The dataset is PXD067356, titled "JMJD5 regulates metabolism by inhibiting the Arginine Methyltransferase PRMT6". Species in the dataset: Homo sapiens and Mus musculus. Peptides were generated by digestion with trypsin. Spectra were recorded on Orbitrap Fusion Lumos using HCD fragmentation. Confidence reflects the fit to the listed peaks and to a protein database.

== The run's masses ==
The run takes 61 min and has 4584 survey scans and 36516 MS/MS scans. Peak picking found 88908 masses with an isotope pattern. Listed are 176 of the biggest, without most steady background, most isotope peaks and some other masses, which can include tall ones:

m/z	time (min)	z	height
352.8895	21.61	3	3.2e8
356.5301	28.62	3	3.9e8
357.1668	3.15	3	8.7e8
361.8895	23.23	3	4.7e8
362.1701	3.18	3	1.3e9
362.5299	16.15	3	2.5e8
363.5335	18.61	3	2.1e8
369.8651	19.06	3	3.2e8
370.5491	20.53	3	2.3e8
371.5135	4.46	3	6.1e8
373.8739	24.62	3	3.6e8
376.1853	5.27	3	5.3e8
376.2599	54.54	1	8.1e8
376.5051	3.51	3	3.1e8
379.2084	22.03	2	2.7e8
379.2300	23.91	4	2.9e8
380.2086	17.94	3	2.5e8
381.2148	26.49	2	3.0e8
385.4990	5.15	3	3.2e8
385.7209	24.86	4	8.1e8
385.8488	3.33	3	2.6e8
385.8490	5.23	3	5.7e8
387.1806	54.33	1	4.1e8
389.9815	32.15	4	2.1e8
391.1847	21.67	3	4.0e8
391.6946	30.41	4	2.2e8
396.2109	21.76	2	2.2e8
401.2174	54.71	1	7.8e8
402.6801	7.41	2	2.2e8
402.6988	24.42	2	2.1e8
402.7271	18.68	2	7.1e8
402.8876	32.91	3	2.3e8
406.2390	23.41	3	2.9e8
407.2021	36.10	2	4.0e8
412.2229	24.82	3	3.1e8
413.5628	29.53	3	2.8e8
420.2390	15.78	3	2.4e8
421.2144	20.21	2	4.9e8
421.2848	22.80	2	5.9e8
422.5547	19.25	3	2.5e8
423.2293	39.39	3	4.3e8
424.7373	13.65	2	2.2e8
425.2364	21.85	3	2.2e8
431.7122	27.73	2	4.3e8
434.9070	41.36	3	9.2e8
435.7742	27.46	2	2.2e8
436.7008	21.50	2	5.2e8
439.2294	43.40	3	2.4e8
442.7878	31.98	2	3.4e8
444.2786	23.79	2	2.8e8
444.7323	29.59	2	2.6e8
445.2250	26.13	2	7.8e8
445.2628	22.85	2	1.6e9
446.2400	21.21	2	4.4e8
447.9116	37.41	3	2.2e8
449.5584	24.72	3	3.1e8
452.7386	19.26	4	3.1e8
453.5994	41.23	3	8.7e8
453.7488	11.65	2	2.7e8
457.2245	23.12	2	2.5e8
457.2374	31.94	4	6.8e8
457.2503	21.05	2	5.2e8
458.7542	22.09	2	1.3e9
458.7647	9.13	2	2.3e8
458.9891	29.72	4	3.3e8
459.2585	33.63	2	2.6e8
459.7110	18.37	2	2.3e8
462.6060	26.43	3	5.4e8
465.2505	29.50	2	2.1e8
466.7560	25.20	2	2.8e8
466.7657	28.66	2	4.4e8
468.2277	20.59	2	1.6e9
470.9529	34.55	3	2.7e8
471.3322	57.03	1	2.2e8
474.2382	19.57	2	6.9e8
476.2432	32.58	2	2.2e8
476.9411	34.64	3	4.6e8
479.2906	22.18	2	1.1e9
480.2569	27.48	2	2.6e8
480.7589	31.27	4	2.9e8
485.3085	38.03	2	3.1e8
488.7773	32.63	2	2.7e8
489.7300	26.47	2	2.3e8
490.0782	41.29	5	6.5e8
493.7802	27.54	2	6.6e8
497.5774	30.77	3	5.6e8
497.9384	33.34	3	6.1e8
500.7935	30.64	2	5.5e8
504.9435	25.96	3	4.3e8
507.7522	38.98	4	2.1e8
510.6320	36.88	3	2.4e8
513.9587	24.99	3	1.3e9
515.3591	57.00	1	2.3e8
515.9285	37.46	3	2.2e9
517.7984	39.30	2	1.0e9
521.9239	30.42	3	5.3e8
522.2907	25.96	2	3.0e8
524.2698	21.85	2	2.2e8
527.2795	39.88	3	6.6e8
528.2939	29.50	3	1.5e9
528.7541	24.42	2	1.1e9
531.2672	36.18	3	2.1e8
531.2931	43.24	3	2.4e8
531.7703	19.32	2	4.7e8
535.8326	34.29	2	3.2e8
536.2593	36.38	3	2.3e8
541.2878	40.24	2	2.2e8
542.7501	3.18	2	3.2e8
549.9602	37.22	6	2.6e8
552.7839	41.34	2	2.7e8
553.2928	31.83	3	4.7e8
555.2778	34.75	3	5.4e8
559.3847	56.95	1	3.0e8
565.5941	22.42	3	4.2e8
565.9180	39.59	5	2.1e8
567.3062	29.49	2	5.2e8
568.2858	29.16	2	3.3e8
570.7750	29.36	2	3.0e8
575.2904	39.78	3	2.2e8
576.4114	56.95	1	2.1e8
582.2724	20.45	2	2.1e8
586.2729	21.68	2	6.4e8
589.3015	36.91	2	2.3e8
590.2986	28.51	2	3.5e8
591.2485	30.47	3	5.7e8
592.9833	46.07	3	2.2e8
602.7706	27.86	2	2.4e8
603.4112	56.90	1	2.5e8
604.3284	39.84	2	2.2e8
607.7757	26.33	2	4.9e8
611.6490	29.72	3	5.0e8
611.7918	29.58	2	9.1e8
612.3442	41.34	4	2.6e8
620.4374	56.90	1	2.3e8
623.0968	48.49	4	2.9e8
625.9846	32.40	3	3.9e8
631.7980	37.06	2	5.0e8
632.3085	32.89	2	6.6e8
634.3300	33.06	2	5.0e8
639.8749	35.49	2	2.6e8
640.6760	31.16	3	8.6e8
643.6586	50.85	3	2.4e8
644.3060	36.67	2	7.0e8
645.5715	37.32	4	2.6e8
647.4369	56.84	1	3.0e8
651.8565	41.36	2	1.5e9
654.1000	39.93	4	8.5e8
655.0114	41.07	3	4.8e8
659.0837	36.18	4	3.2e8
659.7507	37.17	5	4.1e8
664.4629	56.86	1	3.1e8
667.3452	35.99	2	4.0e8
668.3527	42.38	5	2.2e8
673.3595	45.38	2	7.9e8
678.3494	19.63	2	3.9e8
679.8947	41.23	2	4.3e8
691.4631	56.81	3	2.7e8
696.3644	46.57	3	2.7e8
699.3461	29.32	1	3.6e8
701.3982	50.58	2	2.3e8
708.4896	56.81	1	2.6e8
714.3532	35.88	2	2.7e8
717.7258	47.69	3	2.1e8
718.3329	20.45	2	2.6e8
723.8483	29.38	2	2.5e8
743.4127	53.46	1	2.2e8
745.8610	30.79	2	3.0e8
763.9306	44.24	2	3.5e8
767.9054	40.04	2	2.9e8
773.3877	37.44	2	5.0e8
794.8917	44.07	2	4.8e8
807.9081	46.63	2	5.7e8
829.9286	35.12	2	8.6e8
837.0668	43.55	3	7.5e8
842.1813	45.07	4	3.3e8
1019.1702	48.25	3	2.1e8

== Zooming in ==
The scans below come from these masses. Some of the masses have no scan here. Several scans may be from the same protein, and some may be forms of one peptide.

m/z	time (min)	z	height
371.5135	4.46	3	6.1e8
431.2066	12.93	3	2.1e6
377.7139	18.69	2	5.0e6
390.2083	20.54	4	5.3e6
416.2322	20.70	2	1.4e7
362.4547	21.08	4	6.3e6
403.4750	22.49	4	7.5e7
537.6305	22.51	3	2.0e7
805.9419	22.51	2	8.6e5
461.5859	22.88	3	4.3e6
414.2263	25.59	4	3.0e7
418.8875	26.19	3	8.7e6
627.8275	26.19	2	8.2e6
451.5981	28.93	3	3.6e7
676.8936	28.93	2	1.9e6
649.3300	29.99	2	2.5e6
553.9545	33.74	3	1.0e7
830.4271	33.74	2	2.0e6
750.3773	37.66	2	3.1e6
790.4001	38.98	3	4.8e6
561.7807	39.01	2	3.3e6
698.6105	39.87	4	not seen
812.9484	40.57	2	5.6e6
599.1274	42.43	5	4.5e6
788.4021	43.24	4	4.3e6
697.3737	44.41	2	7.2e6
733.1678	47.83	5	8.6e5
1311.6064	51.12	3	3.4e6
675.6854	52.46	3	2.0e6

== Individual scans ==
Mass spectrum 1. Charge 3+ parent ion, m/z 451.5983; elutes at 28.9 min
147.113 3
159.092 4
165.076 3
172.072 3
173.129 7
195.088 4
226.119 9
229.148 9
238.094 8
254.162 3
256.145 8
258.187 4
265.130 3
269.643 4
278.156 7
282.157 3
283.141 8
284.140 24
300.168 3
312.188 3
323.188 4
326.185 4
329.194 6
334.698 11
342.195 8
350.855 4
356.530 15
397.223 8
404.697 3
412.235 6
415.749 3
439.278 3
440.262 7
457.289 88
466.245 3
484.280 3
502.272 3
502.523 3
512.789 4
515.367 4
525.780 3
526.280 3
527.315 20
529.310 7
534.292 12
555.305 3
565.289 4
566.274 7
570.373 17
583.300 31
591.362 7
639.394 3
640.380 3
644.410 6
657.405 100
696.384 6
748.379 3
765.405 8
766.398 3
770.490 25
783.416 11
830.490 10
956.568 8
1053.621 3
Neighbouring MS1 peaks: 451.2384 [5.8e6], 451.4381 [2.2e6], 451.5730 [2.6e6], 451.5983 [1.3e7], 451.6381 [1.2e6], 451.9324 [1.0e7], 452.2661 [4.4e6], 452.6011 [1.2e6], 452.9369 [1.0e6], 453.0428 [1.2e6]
Fragment matches: 147.113 y1 +K, 457.289 y4 +PRG, 229.148 y4^2+, 570.373 y5 +L, 657.405 y6 +S, 770.490 y7 +I, 956.568 y8 +W, 1053.621 y9 +P, 527.315 y9^2+, 591.362 y10^2+ +K, 172.072 b2 +GN, 300.168 b3 +K, 397.223 b4 +P, 583.300 b5 +W, 696.384 b6 +I, 783.416 b7 +S, 439.278 y4-H2O, 440.262 y4-NH3, 639.394 y6-H2O, 640.380 y6-NH3, 282.157 b3-H2O, 283.141 b3-NH3, 565.289 b5-H2O, 566.274 b5-NH3, 765.405 b7-H2O, 555.305 a5, 254.162 PR internal, 256.145 PW-CO internal, 284.140 PW internal, 412.235 KPW internal, 526.280 NKPW internal, 159.092 imm(W)
Suggested sequence: GNKPWISLPRGK (0.99)
Protein: Small ribosomal subunit protein eS4, X isoform (RPS4X, P62701) (or a close relative)

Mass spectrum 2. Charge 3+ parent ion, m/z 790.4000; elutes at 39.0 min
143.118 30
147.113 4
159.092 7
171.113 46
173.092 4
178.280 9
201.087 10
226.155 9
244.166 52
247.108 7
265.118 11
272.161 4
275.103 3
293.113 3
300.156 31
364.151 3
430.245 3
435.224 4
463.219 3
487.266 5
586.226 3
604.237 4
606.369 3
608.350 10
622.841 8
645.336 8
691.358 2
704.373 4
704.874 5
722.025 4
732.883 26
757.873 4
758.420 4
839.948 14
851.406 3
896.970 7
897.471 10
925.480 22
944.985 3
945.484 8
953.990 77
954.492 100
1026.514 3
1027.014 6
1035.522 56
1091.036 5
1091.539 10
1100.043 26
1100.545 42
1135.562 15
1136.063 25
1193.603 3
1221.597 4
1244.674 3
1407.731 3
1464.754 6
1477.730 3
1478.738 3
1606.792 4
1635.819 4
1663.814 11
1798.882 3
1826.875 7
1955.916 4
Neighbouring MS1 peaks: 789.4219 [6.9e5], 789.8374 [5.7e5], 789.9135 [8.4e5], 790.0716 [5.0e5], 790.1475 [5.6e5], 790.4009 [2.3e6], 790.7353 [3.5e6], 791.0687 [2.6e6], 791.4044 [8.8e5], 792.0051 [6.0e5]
Fragment matches: 147.113 y1 +K, 244.166 y2 +P, 430.245 y3 +W, 487.266 y4 +G, 645.336 y6 +GT, 758.420 y7 +L, 1244.674 y12, 622.841 y12^2+, 1407.731 y13 +Y, 704.373 y13^2+, 1464.754 y14 +G, 732.883 y14^2+, 839.948 y16^2+ +TL, 896.970 y17^2+ +N, 925.480 y18^2+ +G, 953.990 y19^2+ +G, 1035.522 y20^2+ +Y, 1100.043 y21^2+ +E, 1135.562 y22^2+ +A, 171.113 b2 +VA, 300.156 b3 +E, 463.219 b4 +Y, 226.155 y2-H2O, 944.985 y19-H2O^2+, 945.484 y19-NH3^2+, 1026.514 y20-H2O^2+, 1027.014 y20-NH3^2+, 1091.036 y21-H2O^2+, 1091.539 y21-NH3^2+, 143.118 a2, 272.161 a3, 435.224 a4, 173.092 AE-CO internal, 201.087 AE internal, 265.118 EY-CO internal, 275.103 EY-H2O internal, 293.113 EY internal, 364.151 AEY internal, 159.092 imm(W), 704.874 y13^2+ isotope, 897.471 y17^2+ isotope, 954.492 y19^2+ isotope, 1100.545 y21^2+ isotope, 1136.063 y22^2+ isotope
Suggested sequence: VAEYGGNTLGYGSRSVLGTGWPK (0.99)
Protein: Probable E3 ubiquitin-protein ligase HECTD4 (HECTD4, Q9Y4D8)

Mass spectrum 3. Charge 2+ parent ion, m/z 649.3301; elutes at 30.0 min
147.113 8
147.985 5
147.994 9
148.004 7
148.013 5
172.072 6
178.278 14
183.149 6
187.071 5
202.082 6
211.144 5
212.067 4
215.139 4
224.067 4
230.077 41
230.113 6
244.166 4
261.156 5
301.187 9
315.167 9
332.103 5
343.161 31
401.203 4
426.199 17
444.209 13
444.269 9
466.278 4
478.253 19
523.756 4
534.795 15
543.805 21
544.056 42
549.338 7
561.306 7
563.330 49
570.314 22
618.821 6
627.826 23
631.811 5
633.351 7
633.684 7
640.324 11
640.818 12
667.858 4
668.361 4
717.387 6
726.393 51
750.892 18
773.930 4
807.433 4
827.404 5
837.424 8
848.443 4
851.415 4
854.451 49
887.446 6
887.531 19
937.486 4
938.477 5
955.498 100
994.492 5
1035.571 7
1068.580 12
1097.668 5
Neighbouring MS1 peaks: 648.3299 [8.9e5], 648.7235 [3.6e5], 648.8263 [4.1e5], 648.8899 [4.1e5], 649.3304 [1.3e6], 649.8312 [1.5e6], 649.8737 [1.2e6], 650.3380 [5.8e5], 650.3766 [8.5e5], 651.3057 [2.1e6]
Fragment matches: 147.113 y1 +K, 466.278 y3 +RY, 563.330 y4 +P, 726.393 y5 +Y, 854.451 y6 +Q, 955.498 y7 +T, 478.253 y7^2+, 1068.580 y8 +L, 534.795 y8^2+, 570.314 y9^2+ +A, 230.077 b2 +[Carbamyl]-DA, 343.161 b3 +L, 444.209 b4 +T, 837.424 y6-NH3, 937.486 y7-H2O, 938.477 y7-NH3, 561.306 y9-H2O^2+, 212.067 b2-H2O, 426.199 b4-H2O, 202.082 a2, 315.167 a3, 640.324 precursor-H2O^2+, 640.818 precursor-NH3^2+, 215.139 LT internal, 230.113 TQ internal
Suggested sequence: [Carbamyl]-DALTQYPRYK (0.85)
Protein: Transcription regulator protein BACH2 (BACH2, Q9BYV9)

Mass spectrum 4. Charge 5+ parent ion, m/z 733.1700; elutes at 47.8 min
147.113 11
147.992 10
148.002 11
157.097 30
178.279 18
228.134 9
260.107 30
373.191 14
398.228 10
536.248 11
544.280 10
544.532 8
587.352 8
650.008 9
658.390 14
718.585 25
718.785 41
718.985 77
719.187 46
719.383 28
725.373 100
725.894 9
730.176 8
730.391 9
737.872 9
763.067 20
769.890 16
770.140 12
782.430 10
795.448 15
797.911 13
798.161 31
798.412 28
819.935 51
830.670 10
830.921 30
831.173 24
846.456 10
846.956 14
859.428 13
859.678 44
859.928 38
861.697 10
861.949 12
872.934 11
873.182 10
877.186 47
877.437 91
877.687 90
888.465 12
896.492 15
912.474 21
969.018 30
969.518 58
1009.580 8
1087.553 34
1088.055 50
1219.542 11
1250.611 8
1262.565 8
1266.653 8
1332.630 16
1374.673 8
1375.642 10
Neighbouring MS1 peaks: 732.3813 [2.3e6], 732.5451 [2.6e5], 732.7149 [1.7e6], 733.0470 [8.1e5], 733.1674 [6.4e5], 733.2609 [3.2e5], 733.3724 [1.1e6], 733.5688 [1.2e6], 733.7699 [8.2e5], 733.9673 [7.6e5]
Fragment matches: 147.113 y1 +K, 587.352 y5, 658.390 y6 +A, 795.448 y7 +H, 398.228 y7^2+, 896.492 y8 +T, 1009.580 y9 +L, 819.935 y15^2+, 888.465 y16^2+ +H, 650.008 y18^3+ +TA, 1087.553 y20^2+ +PE, 725.373 y20^3+, 763.067 y21^3+ +L, 157.097 b2 +GV, 228.134 b3 +A, 1375.642 b12, 1374.673 b25-H2O^2+, 536.248 PETAH internal, 1088.055 y20^2+ isotope
Suggested sequence: GVADMLEREC[Carbamidomethyl]TLLPETAHPDAAFQLTHAAQQLK (0.90)
Protein: Integrator complex subunit 14 (INTS14, Q96SY0)

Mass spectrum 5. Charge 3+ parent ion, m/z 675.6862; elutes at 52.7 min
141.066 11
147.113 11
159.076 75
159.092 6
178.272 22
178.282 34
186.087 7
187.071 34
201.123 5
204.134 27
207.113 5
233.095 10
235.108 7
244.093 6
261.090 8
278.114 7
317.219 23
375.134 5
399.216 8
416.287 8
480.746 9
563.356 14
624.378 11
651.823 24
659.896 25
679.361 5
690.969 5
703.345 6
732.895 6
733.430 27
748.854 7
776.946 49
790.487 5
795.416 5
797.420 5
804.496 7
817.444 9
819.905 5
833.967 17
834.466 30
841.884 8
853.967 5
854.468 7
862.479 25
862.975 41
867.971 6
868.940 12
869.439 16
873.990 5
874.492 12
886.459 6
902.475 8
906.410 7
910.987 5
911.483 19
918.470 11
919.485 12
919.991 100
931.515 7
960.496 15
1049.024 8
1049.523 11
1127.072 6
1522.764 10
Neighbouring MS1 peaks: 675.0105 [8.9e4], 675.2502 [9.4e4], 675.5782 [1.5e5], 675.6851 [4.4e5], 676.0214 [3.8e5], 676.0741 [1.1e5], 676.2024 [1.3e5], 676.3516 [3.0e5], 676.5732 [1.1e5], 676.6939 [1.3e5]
Fragment matches: 147.113 y1 +K, 204.134 y2 +G, 317.219 y3 +I, 416.287 y4 +V, 563.356 y5 +F, 790.487 y7 +NI, 624.378 y11^2+, 659.896 y12^2+ +A, 733.430 y13^2+ +F, 776.946 y14^2+ +S, 833.967 y15^2+ +N, 862.479 y16^2+ +G, 919.991 y17^2+ +N[Deamidated], 187.071 b2 +DA, 853.967 y16-NH3^2+, 910.987 y17-H2O^2+, 911.483 y17-NH3^2+, 159.076 a2, 201.123 LS internal, 207.113 SF-CO internal, 235.108 SF internal, 244.093 AN[Deamidated]G internal, 834.466 y15^2+ isotope, 854.468 y16-NH3^2+ isotope, 862.975 y16^2+ isotope
Suggested sequence: DAN[Deamidated]GNSFATRLSNIFVIGK (0.85) or DANGN[Deamidated]SFATRLSNIFVIGK (0.10)
These differ only in where the modification sits.
Protein: Small ribosomal subunit protein eS4, X isoform (RPS4X, P62701)

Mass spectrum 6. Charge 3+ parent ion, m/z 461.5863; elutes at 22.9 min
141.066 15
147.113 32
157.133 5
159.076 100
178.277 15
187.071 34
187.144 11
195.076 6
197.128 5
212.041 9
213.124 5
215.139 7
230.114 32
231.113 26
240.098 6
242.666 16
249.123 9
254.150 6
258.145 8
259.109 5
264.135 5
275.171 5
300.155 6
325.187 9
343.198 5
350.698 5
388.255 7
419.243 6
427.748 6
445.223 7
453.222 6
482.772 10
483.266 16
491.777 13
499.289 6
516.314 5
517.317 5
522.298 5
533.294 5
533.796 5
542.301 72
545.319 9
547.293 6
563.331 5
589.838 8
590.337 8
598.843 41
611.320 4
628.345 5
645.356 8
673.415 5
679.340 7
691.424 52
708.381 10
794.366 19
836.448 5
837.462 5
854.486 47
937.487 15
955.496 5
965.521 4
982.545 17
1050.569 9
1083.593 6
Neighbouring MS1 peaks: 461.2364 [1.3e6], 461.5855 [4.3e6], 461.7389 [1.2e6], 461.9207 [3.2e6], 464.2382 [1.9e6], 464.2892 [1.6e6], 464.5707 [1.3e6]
Fragment matches: 147.113 y1 +K, 691.424 y5, 854.486 y6 +Y, 427.748 y6^2+, 982.545 y7 +Q, 491.777 y7^2+, 1083.593 y8 +T, 542.301 y8^2+, 598.843 y9^2+ +L, 187.071 b2 +DA, 300.155 b3 +L, 837.462 y6-NH3, 965.521 y7-NH3, 483.266 y7-NH3^2+, 533.294 y8-H2O^2+, 589.838 y9-H2O^2+, 159.076 a2, 187.144 LT-CO internal, 197.128 LT-H2O internal, 215.139 LT internal, 230.114 TQ internal, 325.187 LTQ-H2O internal, 343.198 LTQ internal, 545.319 PRYK internal, 533.796 y8-H2O^2+ isotope, 590.337 y9-H2O^2+ isotope
Suggested sequence: DALTQYPRYKK (0.99)
Protein: Transcription regulator protein BACH2 (BACH2, Q9BYV9)

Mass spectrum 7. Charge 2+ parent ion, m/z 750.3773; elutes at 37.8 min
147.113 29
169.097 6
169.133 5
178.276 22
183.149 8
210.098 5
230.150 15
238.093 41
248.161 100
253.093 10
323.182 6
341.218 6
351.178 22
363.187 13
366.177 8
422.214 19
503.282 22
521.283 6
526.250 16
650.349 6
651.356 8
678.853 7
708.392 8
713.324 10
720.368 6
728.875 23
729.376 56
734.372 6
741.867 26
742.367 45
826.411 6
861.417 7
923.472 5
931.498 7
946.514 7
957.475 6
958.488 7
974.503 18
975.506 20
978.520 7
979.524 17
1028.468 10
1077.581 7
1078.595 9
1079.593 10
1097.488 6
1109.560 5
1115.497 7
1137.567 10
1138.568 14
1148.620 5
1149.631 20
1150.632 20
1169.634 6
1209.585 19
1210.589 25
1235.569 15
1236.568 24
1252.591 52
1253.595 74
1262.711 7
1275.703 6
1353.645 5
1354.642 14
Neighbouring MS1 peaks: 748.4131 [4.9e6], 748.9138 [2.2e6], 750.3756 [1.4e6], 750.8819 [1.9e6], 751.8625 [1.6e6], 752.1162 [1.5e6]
Fragment matches: 147.113 y1 +K, 248.161 y2 +T, 363.187 y3 +D, 526.250 y4 +Y, 1169.634 y9, 861.417 b7, 974.503 b8 +I, 1137.567 b9 +Y, 1252.591 b10 +D, 1353.645 b11 +T, 230.150 y2-H2O, 957.475 b8-NH3, 1235.569 b10-NH3, 946.514 a8, 741.867 precursor-NH3^2+, 742.367 precursor-NH3^2+ isotope, 975.506 b8 isotope, 1253.595 b10 isotope
Suggested sequence: [Carbamyl]-TGENFRLIYDTK (0.80)
Protein: Small ribosomal subunit protein eS4, X isoform (RPS4X, P62701), if the peptide is right

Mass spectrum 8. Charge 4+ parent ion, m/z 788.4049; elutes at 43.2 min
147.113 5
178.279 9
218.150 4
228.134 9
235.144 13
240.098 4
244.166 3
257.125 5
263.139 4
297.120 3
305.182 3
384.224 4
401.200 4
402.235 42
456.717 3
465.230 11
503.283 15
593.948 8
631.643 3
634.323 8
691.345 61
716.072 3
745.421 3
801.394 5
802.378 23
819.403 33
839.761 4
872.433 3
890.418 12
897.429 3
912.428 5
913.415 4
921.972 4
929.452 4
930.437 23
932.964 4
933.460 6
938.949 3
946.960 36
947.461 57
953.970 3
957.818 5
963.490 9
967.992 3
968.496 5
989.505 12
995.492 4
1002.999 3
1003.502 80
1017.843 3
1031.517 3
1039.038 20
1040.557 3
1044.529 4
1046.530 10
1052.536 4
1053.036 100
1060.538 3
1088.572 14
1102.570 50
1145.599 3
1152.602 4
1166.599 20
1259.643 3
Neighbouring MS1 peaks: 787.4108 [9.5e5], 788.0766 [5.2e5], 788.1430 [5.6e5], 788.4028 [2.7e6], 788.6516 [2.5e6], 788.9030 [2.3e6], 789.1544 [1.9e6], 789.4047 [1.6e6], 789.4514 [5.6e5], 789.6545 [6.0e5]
Fragment matches: 147.113 y1 +K, 218.150 y2 +A, 305.182 y3 +S, 402.235 y4 +P, 503.283 y5 +T, 634.323 y6 +M, 691.345 y7 +G, 819.403 y8 +Q, 947.461 y9 +Q, 1046.530 y10 +V, 1145.599 y11 +V, 963.490 y25^3+, 1017.843 y26^3+ +Y, 263.139 b2 +VY, 890.418 b14^2+, 593.948 b14^3+, 946.960 b15^2+ +L, 631.643 b15^3+, 1003.502 b16^2+ +I, 1053.036 b17^2+ +V, 1102.570 b18^2+ +V, 1166.599 b19^2+ +Q, 839.761 b21^3+ +QG, 384.224 y4-H2O, 801.394 y8-H2O, 802.378 y8-NH3, 401.200 y8-H2O^2+, 929.452 y9-H2O, 930.437 y9-NH3, 465.230 y9-H2O^2+, 1044.529 b17-NH3^2+, 235.144 a2, 228.134 NI internal, 257.125 QQ internal
Suggested sequence: VYC[Carbamidomethyl]QRMQEENITRALIVVQQGMTPSAK (0.99)
Protein: DNA-directed RNA polymerases I, II, and III subunit RPABC1 (POLR2E, P19388)

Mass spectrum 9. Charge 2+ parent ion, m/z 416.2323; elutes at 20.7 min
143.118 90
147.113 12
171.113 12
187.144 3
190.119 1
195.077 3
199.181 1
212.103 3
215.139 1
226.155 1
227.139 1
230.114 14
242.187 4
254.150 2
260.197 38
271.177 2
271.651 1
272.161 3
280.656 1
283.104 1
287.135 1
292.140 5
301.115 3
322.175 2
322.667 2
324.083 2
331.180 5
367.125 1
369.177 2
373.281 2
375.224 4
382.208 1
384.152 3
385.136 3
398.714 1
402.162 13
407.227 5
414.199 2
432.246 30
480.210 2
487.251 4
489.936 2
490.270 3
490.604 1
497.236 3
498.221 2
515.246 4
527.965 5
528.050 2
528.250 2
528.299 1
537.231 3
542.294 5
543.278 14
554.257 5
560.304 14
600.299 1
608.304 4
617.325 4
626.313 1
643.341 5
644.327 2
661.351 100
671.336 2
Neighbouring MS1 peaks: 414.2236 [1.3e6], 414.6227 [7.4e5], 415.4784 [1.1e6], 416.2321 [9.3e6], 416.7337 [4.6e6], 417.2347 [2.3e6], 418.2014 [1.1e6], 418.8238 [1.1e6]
Fragment matches: 147.113 y1 +K, 260.197 y2 +L, 375.224 y3 +D, 432.246 y4 +G, 560.304 y5 +Q, 280.656 y5^2+, 661.351 y6 +T, 331.180 y6^2+, 171.113 b2 +GI, 272.161 b3 +T, 242.187 y2-H2O, 542.294 y5-H2O, 543.278 y5-NH3, 271.651 y5-H2O^2+, 643.341 y6-H2O, 644.327 y6-NH3, 322.175 y6-H2O^2+, 322.667 y6-NH3^2+, 254.150 b3-H2O, 382.208 b4-H2O, 554.257 b6-H2O, 143.118 a2, 407.227 precursor-H2O^2+, 187.144 IT-CO internal, 212.103 TQ-H2O internal, 215.139 IT internal, 230.114 TQ internal, 287.135 TQG internal, 301.115 QGD internal, 402.162 TQGD internal, 414.199 QGDL internal
Suggested sequence: GITQGDLK (0.98)
Protein: Transcription regulator protein BACH2 (BACH2, Q9BYV9)

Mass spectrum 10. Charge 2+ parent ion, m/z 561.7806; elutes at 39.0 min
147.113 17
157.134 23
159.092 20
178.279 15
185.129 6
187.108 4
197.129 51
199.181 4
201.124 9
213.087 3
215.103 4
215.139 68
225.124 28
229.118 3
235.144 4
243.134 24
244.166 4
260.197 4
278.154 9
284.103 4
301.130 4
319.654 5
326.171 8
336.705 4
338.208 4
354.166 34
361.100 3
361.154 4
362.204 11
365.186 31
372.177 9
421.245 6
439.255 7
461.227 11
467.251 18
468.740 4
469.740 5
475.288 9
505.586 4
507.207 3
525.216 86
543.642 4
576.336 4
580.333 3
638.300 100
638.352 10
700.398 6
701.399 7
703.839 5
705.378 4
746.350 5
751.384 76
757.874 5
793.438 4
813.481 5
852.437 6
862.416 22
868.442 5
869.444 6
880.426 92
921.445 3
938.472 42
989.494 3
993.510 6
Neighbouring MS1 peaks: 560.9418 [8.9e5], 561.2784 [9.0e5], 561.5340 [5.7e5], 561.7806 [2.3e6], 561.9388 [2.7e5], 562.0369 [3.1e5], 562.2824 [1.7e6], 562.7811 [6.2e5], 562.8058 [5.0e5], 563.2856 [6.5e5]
Fragment matches: 147.113 y1 +K, 278.154 y2 +M, 365.186 y3 +S, 525.216 y4 +C[Carbamidomethyl], 638.300 y5 +L, 319.654 y5^2+, 751.384 y6 +L, 880.426 y7 +E, 993.510 y8 +L, 243.134 b2 +EL, 372.177 b3 +E, 507.207 y4-H2O, 862.416 y7-H2O, 225.124 b2-H2O, 354.166 b3-H2O, 467.251 b4-H2O, 580.333 b5-H2O, 215.139 a2, 361.154 LC[Carbamidomethyl]S internal
Suggested sequence: ELELLC[Carbamidomethyl]SMK (0.99)
Protein: Probable E3 ubiquitin-protein ligase HECTD4 (HECTD4, Q9Y4D8)
Likely interfering peptide: ALWNYLSQK [z=2] - 185.129 b2, 362.204 y3, 475.288 y4, 638.352 y5, 938.472 y7

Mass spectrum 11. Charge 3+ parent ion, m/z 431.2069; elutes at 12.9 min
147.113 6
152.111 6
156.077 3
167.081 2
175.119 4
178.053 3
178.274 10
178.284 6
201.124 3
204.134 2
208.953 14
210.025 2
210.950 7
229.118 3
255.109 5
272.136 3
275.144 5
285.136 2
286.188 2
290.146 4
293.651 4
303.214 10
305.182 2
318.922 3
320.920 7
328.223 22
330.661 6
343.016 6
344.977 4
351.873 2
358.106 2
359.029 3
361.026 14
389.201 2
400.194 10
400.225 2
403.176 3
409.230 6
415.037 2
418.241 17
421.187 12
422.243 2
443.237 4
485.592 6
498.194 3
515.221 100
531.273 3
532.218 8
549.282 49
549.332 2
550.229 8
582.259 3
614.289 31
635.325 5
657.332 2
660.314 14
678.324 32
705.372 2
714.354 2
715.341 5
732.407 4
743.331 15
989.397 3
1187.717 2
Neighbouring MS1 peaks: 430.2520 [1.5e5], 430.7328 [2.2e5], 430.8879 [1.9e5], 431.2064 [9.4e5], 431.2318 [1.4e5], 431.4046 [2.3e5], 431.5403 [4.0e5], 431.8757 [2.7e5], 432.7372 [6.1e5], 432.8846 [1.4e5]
Fragment matches: 147.113 y1 +K, 303.214 y2 +R, 152.111 y2^2+, 418.241 y3 +D, 549.282 y4 +M, 275.144 y4^2+, 678.324 y5 +E, 389.201 y6^2+ +V, 272.136 b2 +DR, 400.194 b4 +AG, 515.221 b5 +D, 614.289 b6 +V, 743.331 b7 +E, 989.397 b9 +MD, 286.188 y2-NH3, 531.273 y4-H2O, 660.314 y5-H2O, 330.661 y5-H2O^2+, 255.109 b2-NH3, 498.194 b5-NH3, 715.341 a7, 201.124 VE-CO internal, 229.118 VE internal, 403.176 MDR internal, 532.218 EMDR internal
Suggested sequence: DRAGDVEMDRK (0.99)
Protein: Transcription regulator protein BACH2 (BACH2, Q9BYV9)

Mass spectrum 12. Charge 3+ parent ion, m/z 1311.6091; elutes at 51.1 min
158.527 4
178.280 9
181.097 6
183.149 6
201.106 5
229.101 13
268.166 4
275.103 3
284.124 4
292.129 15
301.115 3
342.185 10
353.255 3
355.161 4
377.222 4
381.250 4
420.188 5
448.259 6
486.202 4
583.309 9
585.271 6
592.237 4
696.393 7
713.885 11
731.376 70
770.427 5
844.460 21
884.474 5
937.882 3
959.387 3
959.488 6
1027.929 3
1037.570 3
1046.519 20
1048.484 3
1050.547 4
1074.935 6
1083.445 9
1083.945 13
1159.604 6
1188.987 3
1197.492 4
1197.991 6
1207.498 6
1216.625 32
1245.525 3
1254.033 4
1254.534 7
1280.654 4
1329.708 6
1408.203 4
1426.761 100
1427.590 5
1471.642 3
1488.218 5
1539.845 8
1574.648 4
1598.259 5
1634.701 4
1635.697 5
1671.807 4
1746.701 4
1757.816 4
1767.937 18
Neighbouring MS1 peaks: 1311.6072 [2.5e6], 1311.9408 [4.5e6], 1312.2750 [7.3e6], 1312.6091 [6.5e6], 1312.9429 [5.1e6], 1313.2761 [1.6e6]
Fragment matches: 377.222 y3 +MVK, 448.259 y4 +A, 731.376 y7 +PGE, 844.460 y8 +I, 959.488 y9 +D, 1046.519 y10 +S, 1159.604 y11 +L, 1216.625 y12 +G, 1329.708 y13 +I, 1426.761 y14 +P, 713.885 y14^2+, 1539.845 y15 +L, 770.427 y15^2+, 1767.937 y17 +PM, 884.474 y17^2+, 292.129 b2 +YQ, 420.188 b3 +Q, 592.237 b5 +GD, 959.387 b8 +FGY, 1471.642 b12, 1634.701 b13 +Y, 1083.445 b17^2+, 1197.492 b19^2+ +PM, 1254.033 b20^2+ +L, 275.103 b2-NH3, 1074.935 b17-NH3^2+, 1188.987 b19-NH3^2+, 1245.525 b20-NH3^2+, 201.106 PM-CO internal, 229.101 PM internal, 268.166 PIG internal, 284.124 PGE internal, 301.115 QGD internal, 342.185 PML internal, 355.161 PGEA internal, 381.250 LPIG internal, 486.202 PGEAM internal, 583.309 PIGLSD internal, 585.271 PGEAMV internal, 1083.945 b17^2+ isotope, 1197.991 b19^2+ isotope, 1254.534 b20^2+ isotope, 1635.697 b13 isotope
Suggested sequence: YQQGDFGYC[Carbamidomethyl]PRVYC[Carbamidomethyl]ENQPMLPIGLSDIPGEAMVK (0.99)
Protein: Casein kinase II subunit beta (CSNK2B, P67870)

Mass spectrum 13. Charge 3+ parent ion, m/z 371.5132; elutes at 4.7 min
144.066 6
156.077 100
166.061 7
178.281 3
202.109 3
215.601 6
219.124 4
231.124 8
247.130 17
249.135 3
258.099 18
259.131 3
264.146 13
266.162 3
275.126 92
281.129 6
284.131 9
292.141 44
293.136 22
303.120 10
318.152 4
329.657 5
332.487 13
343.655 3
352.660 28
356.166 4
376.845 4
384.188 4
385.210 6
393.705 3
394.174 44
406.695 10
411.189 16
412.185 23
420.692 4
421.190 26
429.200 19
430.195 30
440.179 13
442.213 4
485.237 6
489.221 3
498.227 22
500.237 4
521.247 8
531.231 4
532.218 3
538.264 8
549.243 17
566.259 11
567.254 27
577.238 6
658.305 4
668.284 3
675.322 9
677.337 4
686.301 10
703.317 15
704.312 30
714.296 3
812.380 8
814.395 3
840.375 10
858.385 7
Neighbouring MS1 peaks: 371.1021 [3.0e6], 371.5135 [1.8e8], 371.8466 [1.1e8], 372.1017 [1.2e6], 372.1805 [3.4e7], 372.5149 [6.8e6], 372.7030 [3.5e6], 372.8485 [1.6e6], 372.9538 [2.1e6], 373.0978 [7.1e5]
Fragment matches: 675.322 y5, 812.380 y6 +H, 406.695 y6^2+, 442.213 y7^2+ +A, 521.247 y9^2+ +SA, 549.243 b6-NH3, 275.126 b6-NH3^2+
Suggested sequence: ASAAHQDWAR (0.70)
Protein: Fibronectin type III domain-containing protein 11 (FNDC11, Q9BVV2), if the peptide is right

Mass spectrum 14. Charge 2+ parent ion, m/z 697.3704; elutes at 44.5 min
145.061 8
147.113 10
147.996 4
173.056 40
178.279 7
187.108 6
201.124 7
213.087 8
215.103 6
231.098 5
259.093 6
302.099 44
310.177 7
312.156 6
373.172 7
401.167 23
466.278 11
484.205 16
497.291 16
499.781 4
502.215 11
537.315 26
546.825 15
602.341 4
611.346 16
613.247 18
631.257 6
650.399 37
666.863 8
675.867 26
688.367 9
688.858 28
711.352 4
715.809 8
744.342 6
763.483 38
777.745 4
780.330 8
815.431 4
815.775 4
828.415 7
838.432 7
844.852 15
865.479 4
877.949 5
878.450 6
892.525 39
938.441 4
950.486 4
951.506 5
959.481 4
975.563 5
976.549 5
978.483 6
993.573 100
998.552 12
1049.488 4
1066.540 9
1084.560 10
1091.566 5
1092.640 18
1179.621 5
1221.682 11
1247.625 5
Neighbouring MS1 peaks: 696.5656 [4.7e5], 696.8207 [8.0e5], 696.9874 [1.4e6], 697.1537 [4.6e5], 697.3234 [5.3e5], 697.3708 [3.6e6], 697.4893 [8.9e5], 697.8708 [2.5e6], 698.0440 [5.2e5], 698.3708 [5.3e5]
Fragment matches: 147.113 y1 +K, 310.177 y2 +Y, 466.278 y3 +R, 537.315 y4 +A, 650.399 y5 +L, 763.483 y6 +L, 892.525 y7 +E, 993.573 y8 +T, 497.291 y8^2+, 1092.640 y9 +V, 546.825 y9^2+, 1221.682 y10 +E, 611.346 y10^2+, 173.056 b1 +[Carbamyl]-E, 302.099 b2 +E, 401.167 b3 +V, 502.215 b4 +T, 631.257 b5 +E, 744.342 b6 +L, 1084.560 b9 +LAR, 1247.625 b10 +Y, 975.563 y8-H2O, 976.549 y8-NH3, 602.341 y10-H2O^2+, 484.205 b4-H2O, 613.247 b5-H2O, 145.061 a1, 373.172 a3, 688.367 precursor-H2O^2+, 688.858 precursor-NH3^2+, 201.124 VT internal, 213.087 TE-H2O internal, 231.098 TE internal
Suggested sequence: [Carbamyl]-EEVTELLARYK (0.90)
Protein: DNA-directed RNA polymerases I, II, and III subunit RPABC1 (POLR2E, P19388)

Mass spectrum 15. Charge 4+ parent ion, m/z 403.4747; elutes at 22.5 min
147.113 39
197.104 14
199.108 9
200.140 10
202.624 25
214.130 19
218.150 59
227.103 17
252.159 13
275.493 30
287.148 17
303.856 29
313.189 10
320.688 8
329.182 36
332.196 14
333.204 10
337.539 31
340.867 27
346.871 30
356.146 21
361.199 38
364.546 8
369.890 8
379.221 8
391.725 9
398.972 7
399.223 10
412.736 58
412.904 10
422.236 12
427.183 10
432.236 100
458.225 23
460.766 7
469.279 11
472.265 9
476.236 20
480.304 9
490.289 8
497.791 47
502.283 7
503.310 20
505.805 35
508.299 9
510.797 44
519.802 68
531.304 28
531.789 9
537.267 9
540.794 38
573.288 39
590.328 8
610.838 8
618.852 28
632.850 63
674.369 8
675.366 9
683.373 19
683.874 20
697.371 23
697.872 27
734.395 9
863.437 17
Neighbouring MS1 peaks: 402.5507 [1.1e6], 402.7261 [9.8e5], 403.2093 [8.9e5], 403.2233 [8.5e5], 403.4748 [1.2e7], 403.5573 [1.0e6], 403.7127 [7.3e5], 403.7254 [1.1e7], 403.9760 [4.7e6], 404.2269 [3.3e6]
Fragment matches: 147.113 y1 +K, 218.150 y2 +A, 476.236 y4 +EE, 573.288 y5 +P, 287.148 y5^2+, 472.265 y8^2+ +RIT, 540.794 y9^2+ +H, 590.328 y10^2+ +V, 214.130 b2 +GR, 361.199 b3 +F, 432.236 b4 +A, 531.304 b5 +V, 412.736 b7^2+ +HR, 275.493 b7^3+, 469.279 b8^2+ +I, 313.189 b8^3+, 519.802 b9^2+ +T, 346.871 b9^3+, 379.221 b10^3+ +P, 632.850 b11^2+ +E, 422.236 b11^3+, 697.371 b12^2+ +E, 200.140 y2-H2O, 329.182 y3-H2O, 458.225 y4-H2O, 531.789 y9-H2O^2+, 197.104 b2-NH3, 460.766 b8-NH3^2+, 510.797 b9-H2O^2+, 333.204 a3, 503.310 a5, 398.972 precursor-H2O^4+, 199.108 TP internal, 227.103 PE internal, 356.146 PEE internal, 427.183 PEEA internal, 508.299 HRIT internal, 399.223 precursor-H2O^4+ isotope, 697.872 b12^2+ isotope
Suggested sequence: GRFAVHRITPEEAK (0.99)
Protein: Small ribosomal subunit protein eS4, X isoform (RPS4X, P62701)

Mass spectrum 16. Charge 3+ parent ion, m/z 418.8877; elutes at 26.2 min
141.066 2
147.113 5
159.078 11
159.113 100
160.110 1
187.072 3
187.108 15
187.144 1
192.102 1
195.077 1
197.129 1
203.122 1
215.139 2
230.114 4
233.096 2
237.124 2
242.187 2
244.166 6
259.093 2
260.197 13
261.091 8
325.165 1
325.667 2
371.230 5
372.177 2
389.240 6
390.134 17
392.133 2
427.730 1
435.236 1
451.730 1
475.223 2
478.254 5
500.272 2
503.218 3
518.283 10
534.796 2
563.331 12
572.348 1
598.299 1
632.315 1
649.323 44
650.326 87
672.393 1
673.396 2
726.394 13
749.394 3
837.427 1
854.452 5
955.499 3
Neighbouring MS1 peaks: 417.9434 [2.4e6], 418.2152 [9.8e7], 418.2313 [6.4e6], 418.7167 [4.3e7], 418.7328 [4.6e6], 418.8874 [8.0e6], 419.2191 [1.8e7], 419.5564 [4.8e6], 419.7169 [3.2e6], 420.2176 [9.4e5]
Compared with scan 3, this peptide measures about 43.00 Da lighter. Shared peaks include scan 3's y1, y4, y5, y6, y7, y7^2+ and y8^2+. Moved by the same mass: scan 3's b2 to 187.072.
Fragment matches: 147.113 y1 +K, 563.331 y4 +PRY, 726.394 y5 +Y, 854.452 y6 +Q, 427.730 y6^2+, 955.499 y7 +T, 478.254 y7^2+, 534.796 y8^2+ +L, 187.072 b2 +DA, 837.427 y6-NH3, 159.078 a2
Suggested sequence: DALTQYPRYK (0.90)
Protein: Transcription regulator protein BACH2 (BACH2, Q9BYV9)

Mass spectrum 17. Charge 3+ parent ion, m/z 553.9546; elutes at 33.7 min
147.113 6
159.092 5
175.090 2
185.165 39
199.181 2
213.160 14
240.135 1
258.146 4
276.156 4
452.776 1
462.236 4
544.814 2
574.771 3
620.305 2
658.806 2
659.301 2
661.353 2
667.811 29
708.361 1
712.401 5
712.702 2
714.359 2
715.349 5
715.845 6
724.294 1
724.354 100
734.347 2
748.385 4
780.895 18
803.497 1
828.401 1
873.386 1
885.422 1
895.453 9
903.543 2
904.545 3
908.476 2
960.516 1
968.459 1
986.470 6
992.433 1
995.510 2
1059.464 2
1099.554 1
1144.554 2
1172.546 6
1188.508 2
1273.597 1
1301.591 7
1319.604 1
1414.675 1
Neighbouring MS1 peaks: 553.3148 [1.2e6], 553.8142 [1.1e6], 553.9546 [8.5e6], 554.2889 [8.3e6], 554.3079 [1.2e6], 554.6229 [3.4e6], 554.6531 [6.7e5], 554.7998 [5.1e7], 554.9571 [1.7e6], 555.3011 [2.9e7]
Fragment matches: 147.113 y1 +K, 276.156 y2 +E, 462.236 y3 +W, 620.305 y5 +GT, 734.347 y6 +N, 992.433 y8 +EE, 574.771 y9^2+ +R, 667.811 y10^2+ +W, 724.354 y11^2+ +I, 780.895 y12^2+ +I, 213.160 b2 +VI, 258.146 y2-H2O, 658.806 y10-H2O^2+, 659.301 y10-NH3^2+, 715.349 y11-H2O^2+, 715.845 y11-NH3^2+, 185.165 a2, 159.092 imm(W)
Suggested sequence: VIIWREENGTWEK (0.99)
Protein: Protein SEC13 homolog (SEC13, P55735)

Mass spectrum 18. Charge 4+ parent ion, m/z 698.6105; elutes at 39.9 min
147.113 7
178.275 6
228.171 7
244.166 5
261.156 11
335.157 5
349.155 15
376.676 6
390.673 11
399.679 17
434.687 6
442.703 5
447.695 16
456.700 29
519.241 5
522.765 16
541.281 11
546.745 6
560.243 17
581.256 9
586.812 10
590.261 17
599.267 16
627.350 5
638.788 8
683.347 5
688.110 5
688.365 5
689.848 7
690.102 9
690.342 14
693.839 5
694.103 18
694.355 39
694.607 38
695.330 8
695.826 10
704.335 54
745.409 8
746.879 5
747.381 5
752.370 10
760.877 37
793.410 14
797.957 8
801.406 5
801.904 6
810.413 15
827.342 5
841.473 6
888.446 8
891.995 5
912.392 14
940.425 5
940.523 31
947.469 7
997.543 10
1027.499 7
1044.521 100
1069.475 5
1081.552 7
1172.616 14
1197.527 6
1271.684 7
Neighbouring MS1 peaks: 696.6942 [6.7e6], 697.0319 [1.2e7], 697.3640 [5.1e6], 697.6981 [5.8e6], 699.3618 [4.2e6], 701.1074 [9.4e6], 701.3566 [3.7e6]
Fragment matches: none
Suggested sequence: not identified

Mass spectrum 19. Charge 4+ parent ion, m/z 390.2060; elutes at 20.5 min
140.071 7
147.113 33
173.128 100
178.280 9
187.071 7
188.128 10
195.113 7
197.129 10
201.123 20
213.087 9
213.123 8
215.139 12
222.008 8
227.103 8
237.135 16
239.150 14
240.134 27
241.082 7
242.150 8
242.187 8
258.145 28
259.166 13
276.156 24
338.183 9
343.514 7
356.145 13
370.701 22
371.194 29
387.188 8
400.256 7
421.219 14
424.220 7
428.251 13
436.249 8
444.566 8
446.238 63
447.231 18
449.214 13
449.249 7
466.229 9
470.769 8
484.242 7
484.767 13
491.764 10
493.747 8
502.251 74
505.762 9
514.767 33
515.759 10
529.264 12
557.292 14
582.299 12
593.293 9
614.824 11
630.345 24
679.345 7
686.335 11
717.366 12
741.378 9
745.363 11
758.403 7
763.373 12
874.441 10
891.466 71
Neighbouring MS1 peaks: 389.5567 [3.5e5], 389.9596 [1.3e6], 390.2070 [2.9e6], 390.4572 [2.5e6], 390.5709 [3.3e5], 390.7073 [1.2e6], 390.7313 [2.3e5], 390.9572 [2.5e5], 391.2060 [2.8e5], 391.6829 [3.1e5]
Fragment matches: 147.113 y1 +K, 424.220 y3 +NY, 891.466 y7, 446.238 y7^2+, 514.767 y8^2+ +H, 343.514 y8^3+, 614.824 y10^2+ +TV, 679.345 y11^2+ +E, 201.123 b2 +TV, 874.441 y7-NH3, 505.762 y8-H2O^2+, 173.128 a2, 338.183 TVH internal, 582.299 PVRDN internal, 745.363 PVRDNY internal
Suggested sequence: TVETVHPVRDNYK (0.99)
Protein: Probable E3 ubiquitin-protein ligase HECTD4 (HECTD4, Q9Y4D8)

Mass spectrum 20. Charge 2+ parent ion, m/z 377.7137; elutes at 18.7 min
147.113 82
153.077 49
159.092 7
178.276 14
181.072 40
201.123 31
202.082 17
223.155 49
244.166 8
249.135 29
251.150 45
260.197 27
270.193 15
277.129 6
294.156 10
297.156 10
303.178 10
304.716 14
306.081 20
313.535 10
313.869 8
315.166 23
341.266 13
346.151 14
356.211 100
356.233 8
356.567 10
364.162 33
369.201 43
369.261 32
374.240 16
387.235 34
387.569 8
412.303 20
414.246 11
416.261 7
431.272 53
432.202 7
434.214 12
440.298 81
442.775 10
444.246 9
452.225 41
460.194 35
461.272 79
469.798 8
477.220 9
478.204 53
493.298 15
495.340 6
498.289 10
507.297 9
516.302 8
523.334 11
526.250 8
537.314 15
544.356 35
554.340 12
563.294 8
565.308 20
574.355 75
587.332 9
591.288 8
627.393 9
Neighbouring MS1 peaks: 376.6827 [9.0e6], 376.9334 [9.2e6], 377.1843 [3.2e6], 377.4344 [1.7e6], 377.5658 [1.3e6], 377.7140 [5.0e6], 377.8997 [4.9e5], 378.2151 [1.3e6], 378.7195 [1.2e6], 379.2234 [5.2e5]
Fragment matches: 147.113 y1 +K, 374.240 y4 +IGG, 461.272 y5 +S, 574.355 y6 +I, 181.072 b1 +[Carbamyl]-H, 294.156 b2 +I, 444.246 y5-NH3, 153.077 a1, 369.201 precursor-NH3^2+, 315.166 SIGG internal
Suggested sequence: [Carbamyl]-HISIGGK (0.90)
Protein: Hepatocyte growth factor receptor (MET, P08581)

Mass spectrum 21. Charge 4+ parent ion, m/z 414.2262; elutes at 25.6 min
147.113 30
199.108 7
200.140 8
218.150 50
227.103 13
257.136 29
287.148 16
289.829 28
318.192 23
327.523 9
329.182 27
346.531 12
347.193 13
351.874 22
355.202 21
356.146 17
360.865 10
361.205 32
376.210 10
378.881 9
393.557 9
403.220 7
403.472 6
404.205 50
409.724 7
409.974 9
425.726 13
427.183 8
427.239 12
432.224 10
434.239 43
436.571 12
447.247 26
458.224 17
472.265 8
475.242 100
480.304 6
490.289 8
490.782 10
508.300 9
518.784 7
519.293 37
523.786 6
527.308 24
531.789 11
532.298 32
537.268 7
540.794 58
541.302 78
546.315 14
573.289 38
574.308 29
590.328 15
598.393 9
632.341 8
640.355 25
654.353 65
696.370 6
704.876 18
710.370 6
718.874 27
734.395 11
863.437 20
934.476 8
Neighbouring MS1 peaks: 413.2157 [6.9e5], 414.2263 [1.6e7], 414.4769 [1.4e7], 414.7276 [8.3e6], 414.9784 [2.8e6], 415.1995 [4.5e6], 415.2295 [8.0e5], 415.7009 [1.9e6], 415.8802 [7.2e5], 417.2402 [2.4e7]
Relative to scan 15, this peptide measures about 43.01 Da heavier. Shared peaks include scan 15's y1, y2, y5, y5^2+, y8^2+, y9^2+ and y10^2+. Moved by the same mass, divided by the ion's charge: that scan's b2 to 257.136, b3 to 404.205, b4 to 475.242, b5 to 574.308, b7^2+ to 434.239.
Fragment matches: 147.113 y1 +K, 218.150 y2 +A, 347.193 y3 +E, 573.289 y5 +PE, 287.148 y5^2+, 472.265 y8^2+ +RIT, 540.794 y9^2+ +H, 360.865 y9^3+, 590.328 y10^2+ +V, 257.136 b2 +[Carbamyl]-GR, 404.205 b3 +F, 475.242 b4 +A, 574.308 b5 +V, 434.239 b7^2+ +HR, 289.829 b7^3+, 490.782 b8^2+ +I, 327.523 b8^3+, 541.302 b9^2+ +T, 361.205 b9^3+, 393.557 b10^3+ +P, 654.353 b11^2+ +E, 436.571 b11^3+, 718.874 b12^2+ +E, 200.140 y2-H2O, 329.182 y3-H2O, 458.224 y4-H2O, 531.789 y9-H2O^2+, 425.726 b7-NH3^2+, 532.298 b9-H2O^2+, 376.210 a3, 447.247 a4, 546.315 a5, 409.724 precursor-H2O^4+, 409.974 precursor-NH3^4+, 199.108 TP internal, 227.103 PE internal, 356.146 PEE internal, 427.183 PEEA internal, 508.300 HRIT internal
Suggested sequence: [Carbamyl]-GRFAVHRITPEEAK (0.80)
Protein: Small ribosomal subunit protein eS4, X isoform (RPS4X, P62701), if the peptide is right

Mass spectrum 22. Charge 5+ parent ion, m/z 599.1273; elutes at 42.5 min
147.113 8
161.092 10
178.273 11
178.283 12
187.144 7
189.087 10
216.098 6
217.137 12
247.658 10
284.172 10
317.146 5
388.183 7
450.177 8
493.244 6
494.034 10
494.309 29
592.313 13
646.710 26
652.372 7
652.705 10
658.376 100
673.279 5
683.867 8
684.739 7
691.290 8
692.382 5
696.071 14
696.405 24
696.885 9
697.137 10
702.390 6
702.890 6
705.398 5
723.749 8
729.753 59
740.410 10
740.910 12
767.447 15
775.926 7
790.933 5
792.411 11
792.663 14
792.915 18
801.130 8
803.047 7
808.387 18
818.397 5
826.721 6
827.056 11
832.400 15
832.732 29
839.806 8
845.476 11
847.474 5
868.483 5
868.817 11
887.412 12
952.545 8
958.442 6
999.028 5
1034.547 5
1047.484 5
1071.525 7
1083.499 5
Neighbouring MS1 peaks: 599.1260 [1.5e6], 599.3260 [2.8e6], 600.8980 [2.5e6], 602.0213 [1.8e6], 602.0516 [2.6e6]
Fragment matches: 147.113 y1 +K, 284.172 y2 +H, 494.309 y4 +PL, 247.658 y4^2+, 658.376 y17^3+, 696.071 y18^3+ +I, 729.753 y19^3+ +T, 767.447 y20^3+ +L, 801.130 y21^3+ +T, 868.483 y23^3+ +SD, 189.087 b2 +TS, 317.146 b3 +Q, 388.183 b4 +A, 691.290 b7 +SDT, 673.279 b7-H2O, 887.412 b9-H2O, 161.092 a2, 216.098 SQ internal, 696.405 y18^3+ isotope, 868.817 y23^3+ isotope
Suggested sequence: TSQASDTLTIPLSRLC[Carbamidomethyl]VPRSEALPLHK selected as M+1 (0.90)
Protein: Probable E3 ubiquitin-protein ligase HECTD4 (HECTD4, Q9Y4D8)

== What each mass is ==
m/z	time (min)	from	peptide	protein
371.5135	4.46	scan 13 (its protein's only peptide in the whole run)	ASAAHQDWAR (uncertain)	FNDC11, if the peptide is right (rests on one peptide)
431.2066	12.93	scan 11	DRAGDVEMDRK	BACH2
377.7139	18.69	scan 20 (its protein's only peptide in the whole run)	[Carbamyl]-HISIGGK	MET (rests on one peptide)
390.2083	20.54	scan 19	TVETVHPVRDNYK	HECTD4
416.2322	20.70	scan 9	GITQGDLK	BACH2
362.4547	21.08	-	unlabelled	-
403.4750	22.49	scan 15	GRFAVHRITPEEAK	RPS4X
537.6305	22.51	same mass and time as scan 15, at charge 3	GRFAVHRITPEEAK	RPS4X
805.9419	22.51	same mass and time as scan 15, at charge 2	GRFAVHRITPEEAK	RPS4X
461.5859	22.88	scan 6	DALTQYPRYKK	BACH2
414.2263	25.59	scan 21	[Carbamyl]-GRFAVHRITPEEAK (uncertain)	RPS4X, if the peptide is right
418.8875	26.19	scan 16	DALTQYPRYK	BACH2
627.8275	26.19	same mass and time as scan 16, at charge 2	DALTQYPRYK	BACH2
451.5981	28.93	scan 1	GNKPWISLPRGK	RPS4X (or a close relative)
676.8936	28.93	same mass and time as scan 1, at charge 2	GNKPWISLPRGK	RPS4X (or a close relative)
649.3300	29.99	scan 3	[Carbamyl]-DALTQYPRYK	BACH2
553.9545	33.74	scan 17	VIIWREENGTWEK	SEC13
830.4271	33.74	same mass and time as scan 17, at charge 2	VIIWREENGTWEK	SEC13
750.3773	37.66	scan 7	[Carbamyl]-TGENFRLIYDTK (uncertain)	RPS4X, if the peptide is right
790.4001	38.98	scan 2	VAEYGGNTLGYGSRSVLGTGWPK	HECTD4
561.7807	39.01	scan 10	ELELLC[Carbamidomethyl]SMK	HECTD4
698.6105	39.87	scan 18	unlabelled	-
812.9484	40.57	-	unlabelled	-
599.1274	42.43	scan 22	TSQASDTLTIPLSRLC[Carbamidomethyl]VPRSEALPLHK selected as M+1	HECTD4
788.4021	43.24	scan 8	VYC[Carbamidomethyl]QRMQEENITRALIVVQQGMTPSAK	POLR2E
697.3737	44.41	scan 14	[Carbamyl]-EEVTELLARYK	POLR2E
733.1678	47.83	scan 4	GVADMLEREC[Carbamidomethyl]TLLPETAHPDAAFQLTHAAQQLK	INTS14
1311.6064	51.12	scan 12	YQQGDFGYC[Carbamidomethyl]PRVYC[Carbamidomethyl]ENQPMLPIGLSDIPGEAMVK	CSNK2B
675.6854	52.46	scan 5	DAN[Deamidated]GNSFATRLSNIFVIGK (site uncertain)	RPS4X

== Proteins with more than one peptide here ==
- Scans 1, 5 and 15: 3 peptides of Small ribosomal subunit protein eS4, X isoform (RPS4X, P62701). These scans cover residues 107-120 and 212-242 of its 263 residues. 1 of the peptides could also come from a close relative. Scans 7 and 21 may belong here too.
- Scans 2, 10, 19 and 22: 4 peptides of Probable E3 ubiquitin-protein ligase HECTD4 (HECTD4, Q9Y4D8). These scans cover residues 636-648, 691-713, 999-1007 and 1786-1812 of its 3996 residues.
- Scans 3, 6, 9, 11 and 16: 4 peptides of Transcription regulator protein BACH2 (BACH2, Q9BYV9). These scans cover residues 223-233, 302-312 and 375-382 of its 841 residues.
- Scans 8 and 14: 2 peptides of DNA-directed RNA polymerases I, II, and III subunit RPABC1 (POLR2E, P19388). These scans cover residues 89-115 and 154-164 of its 210 residues.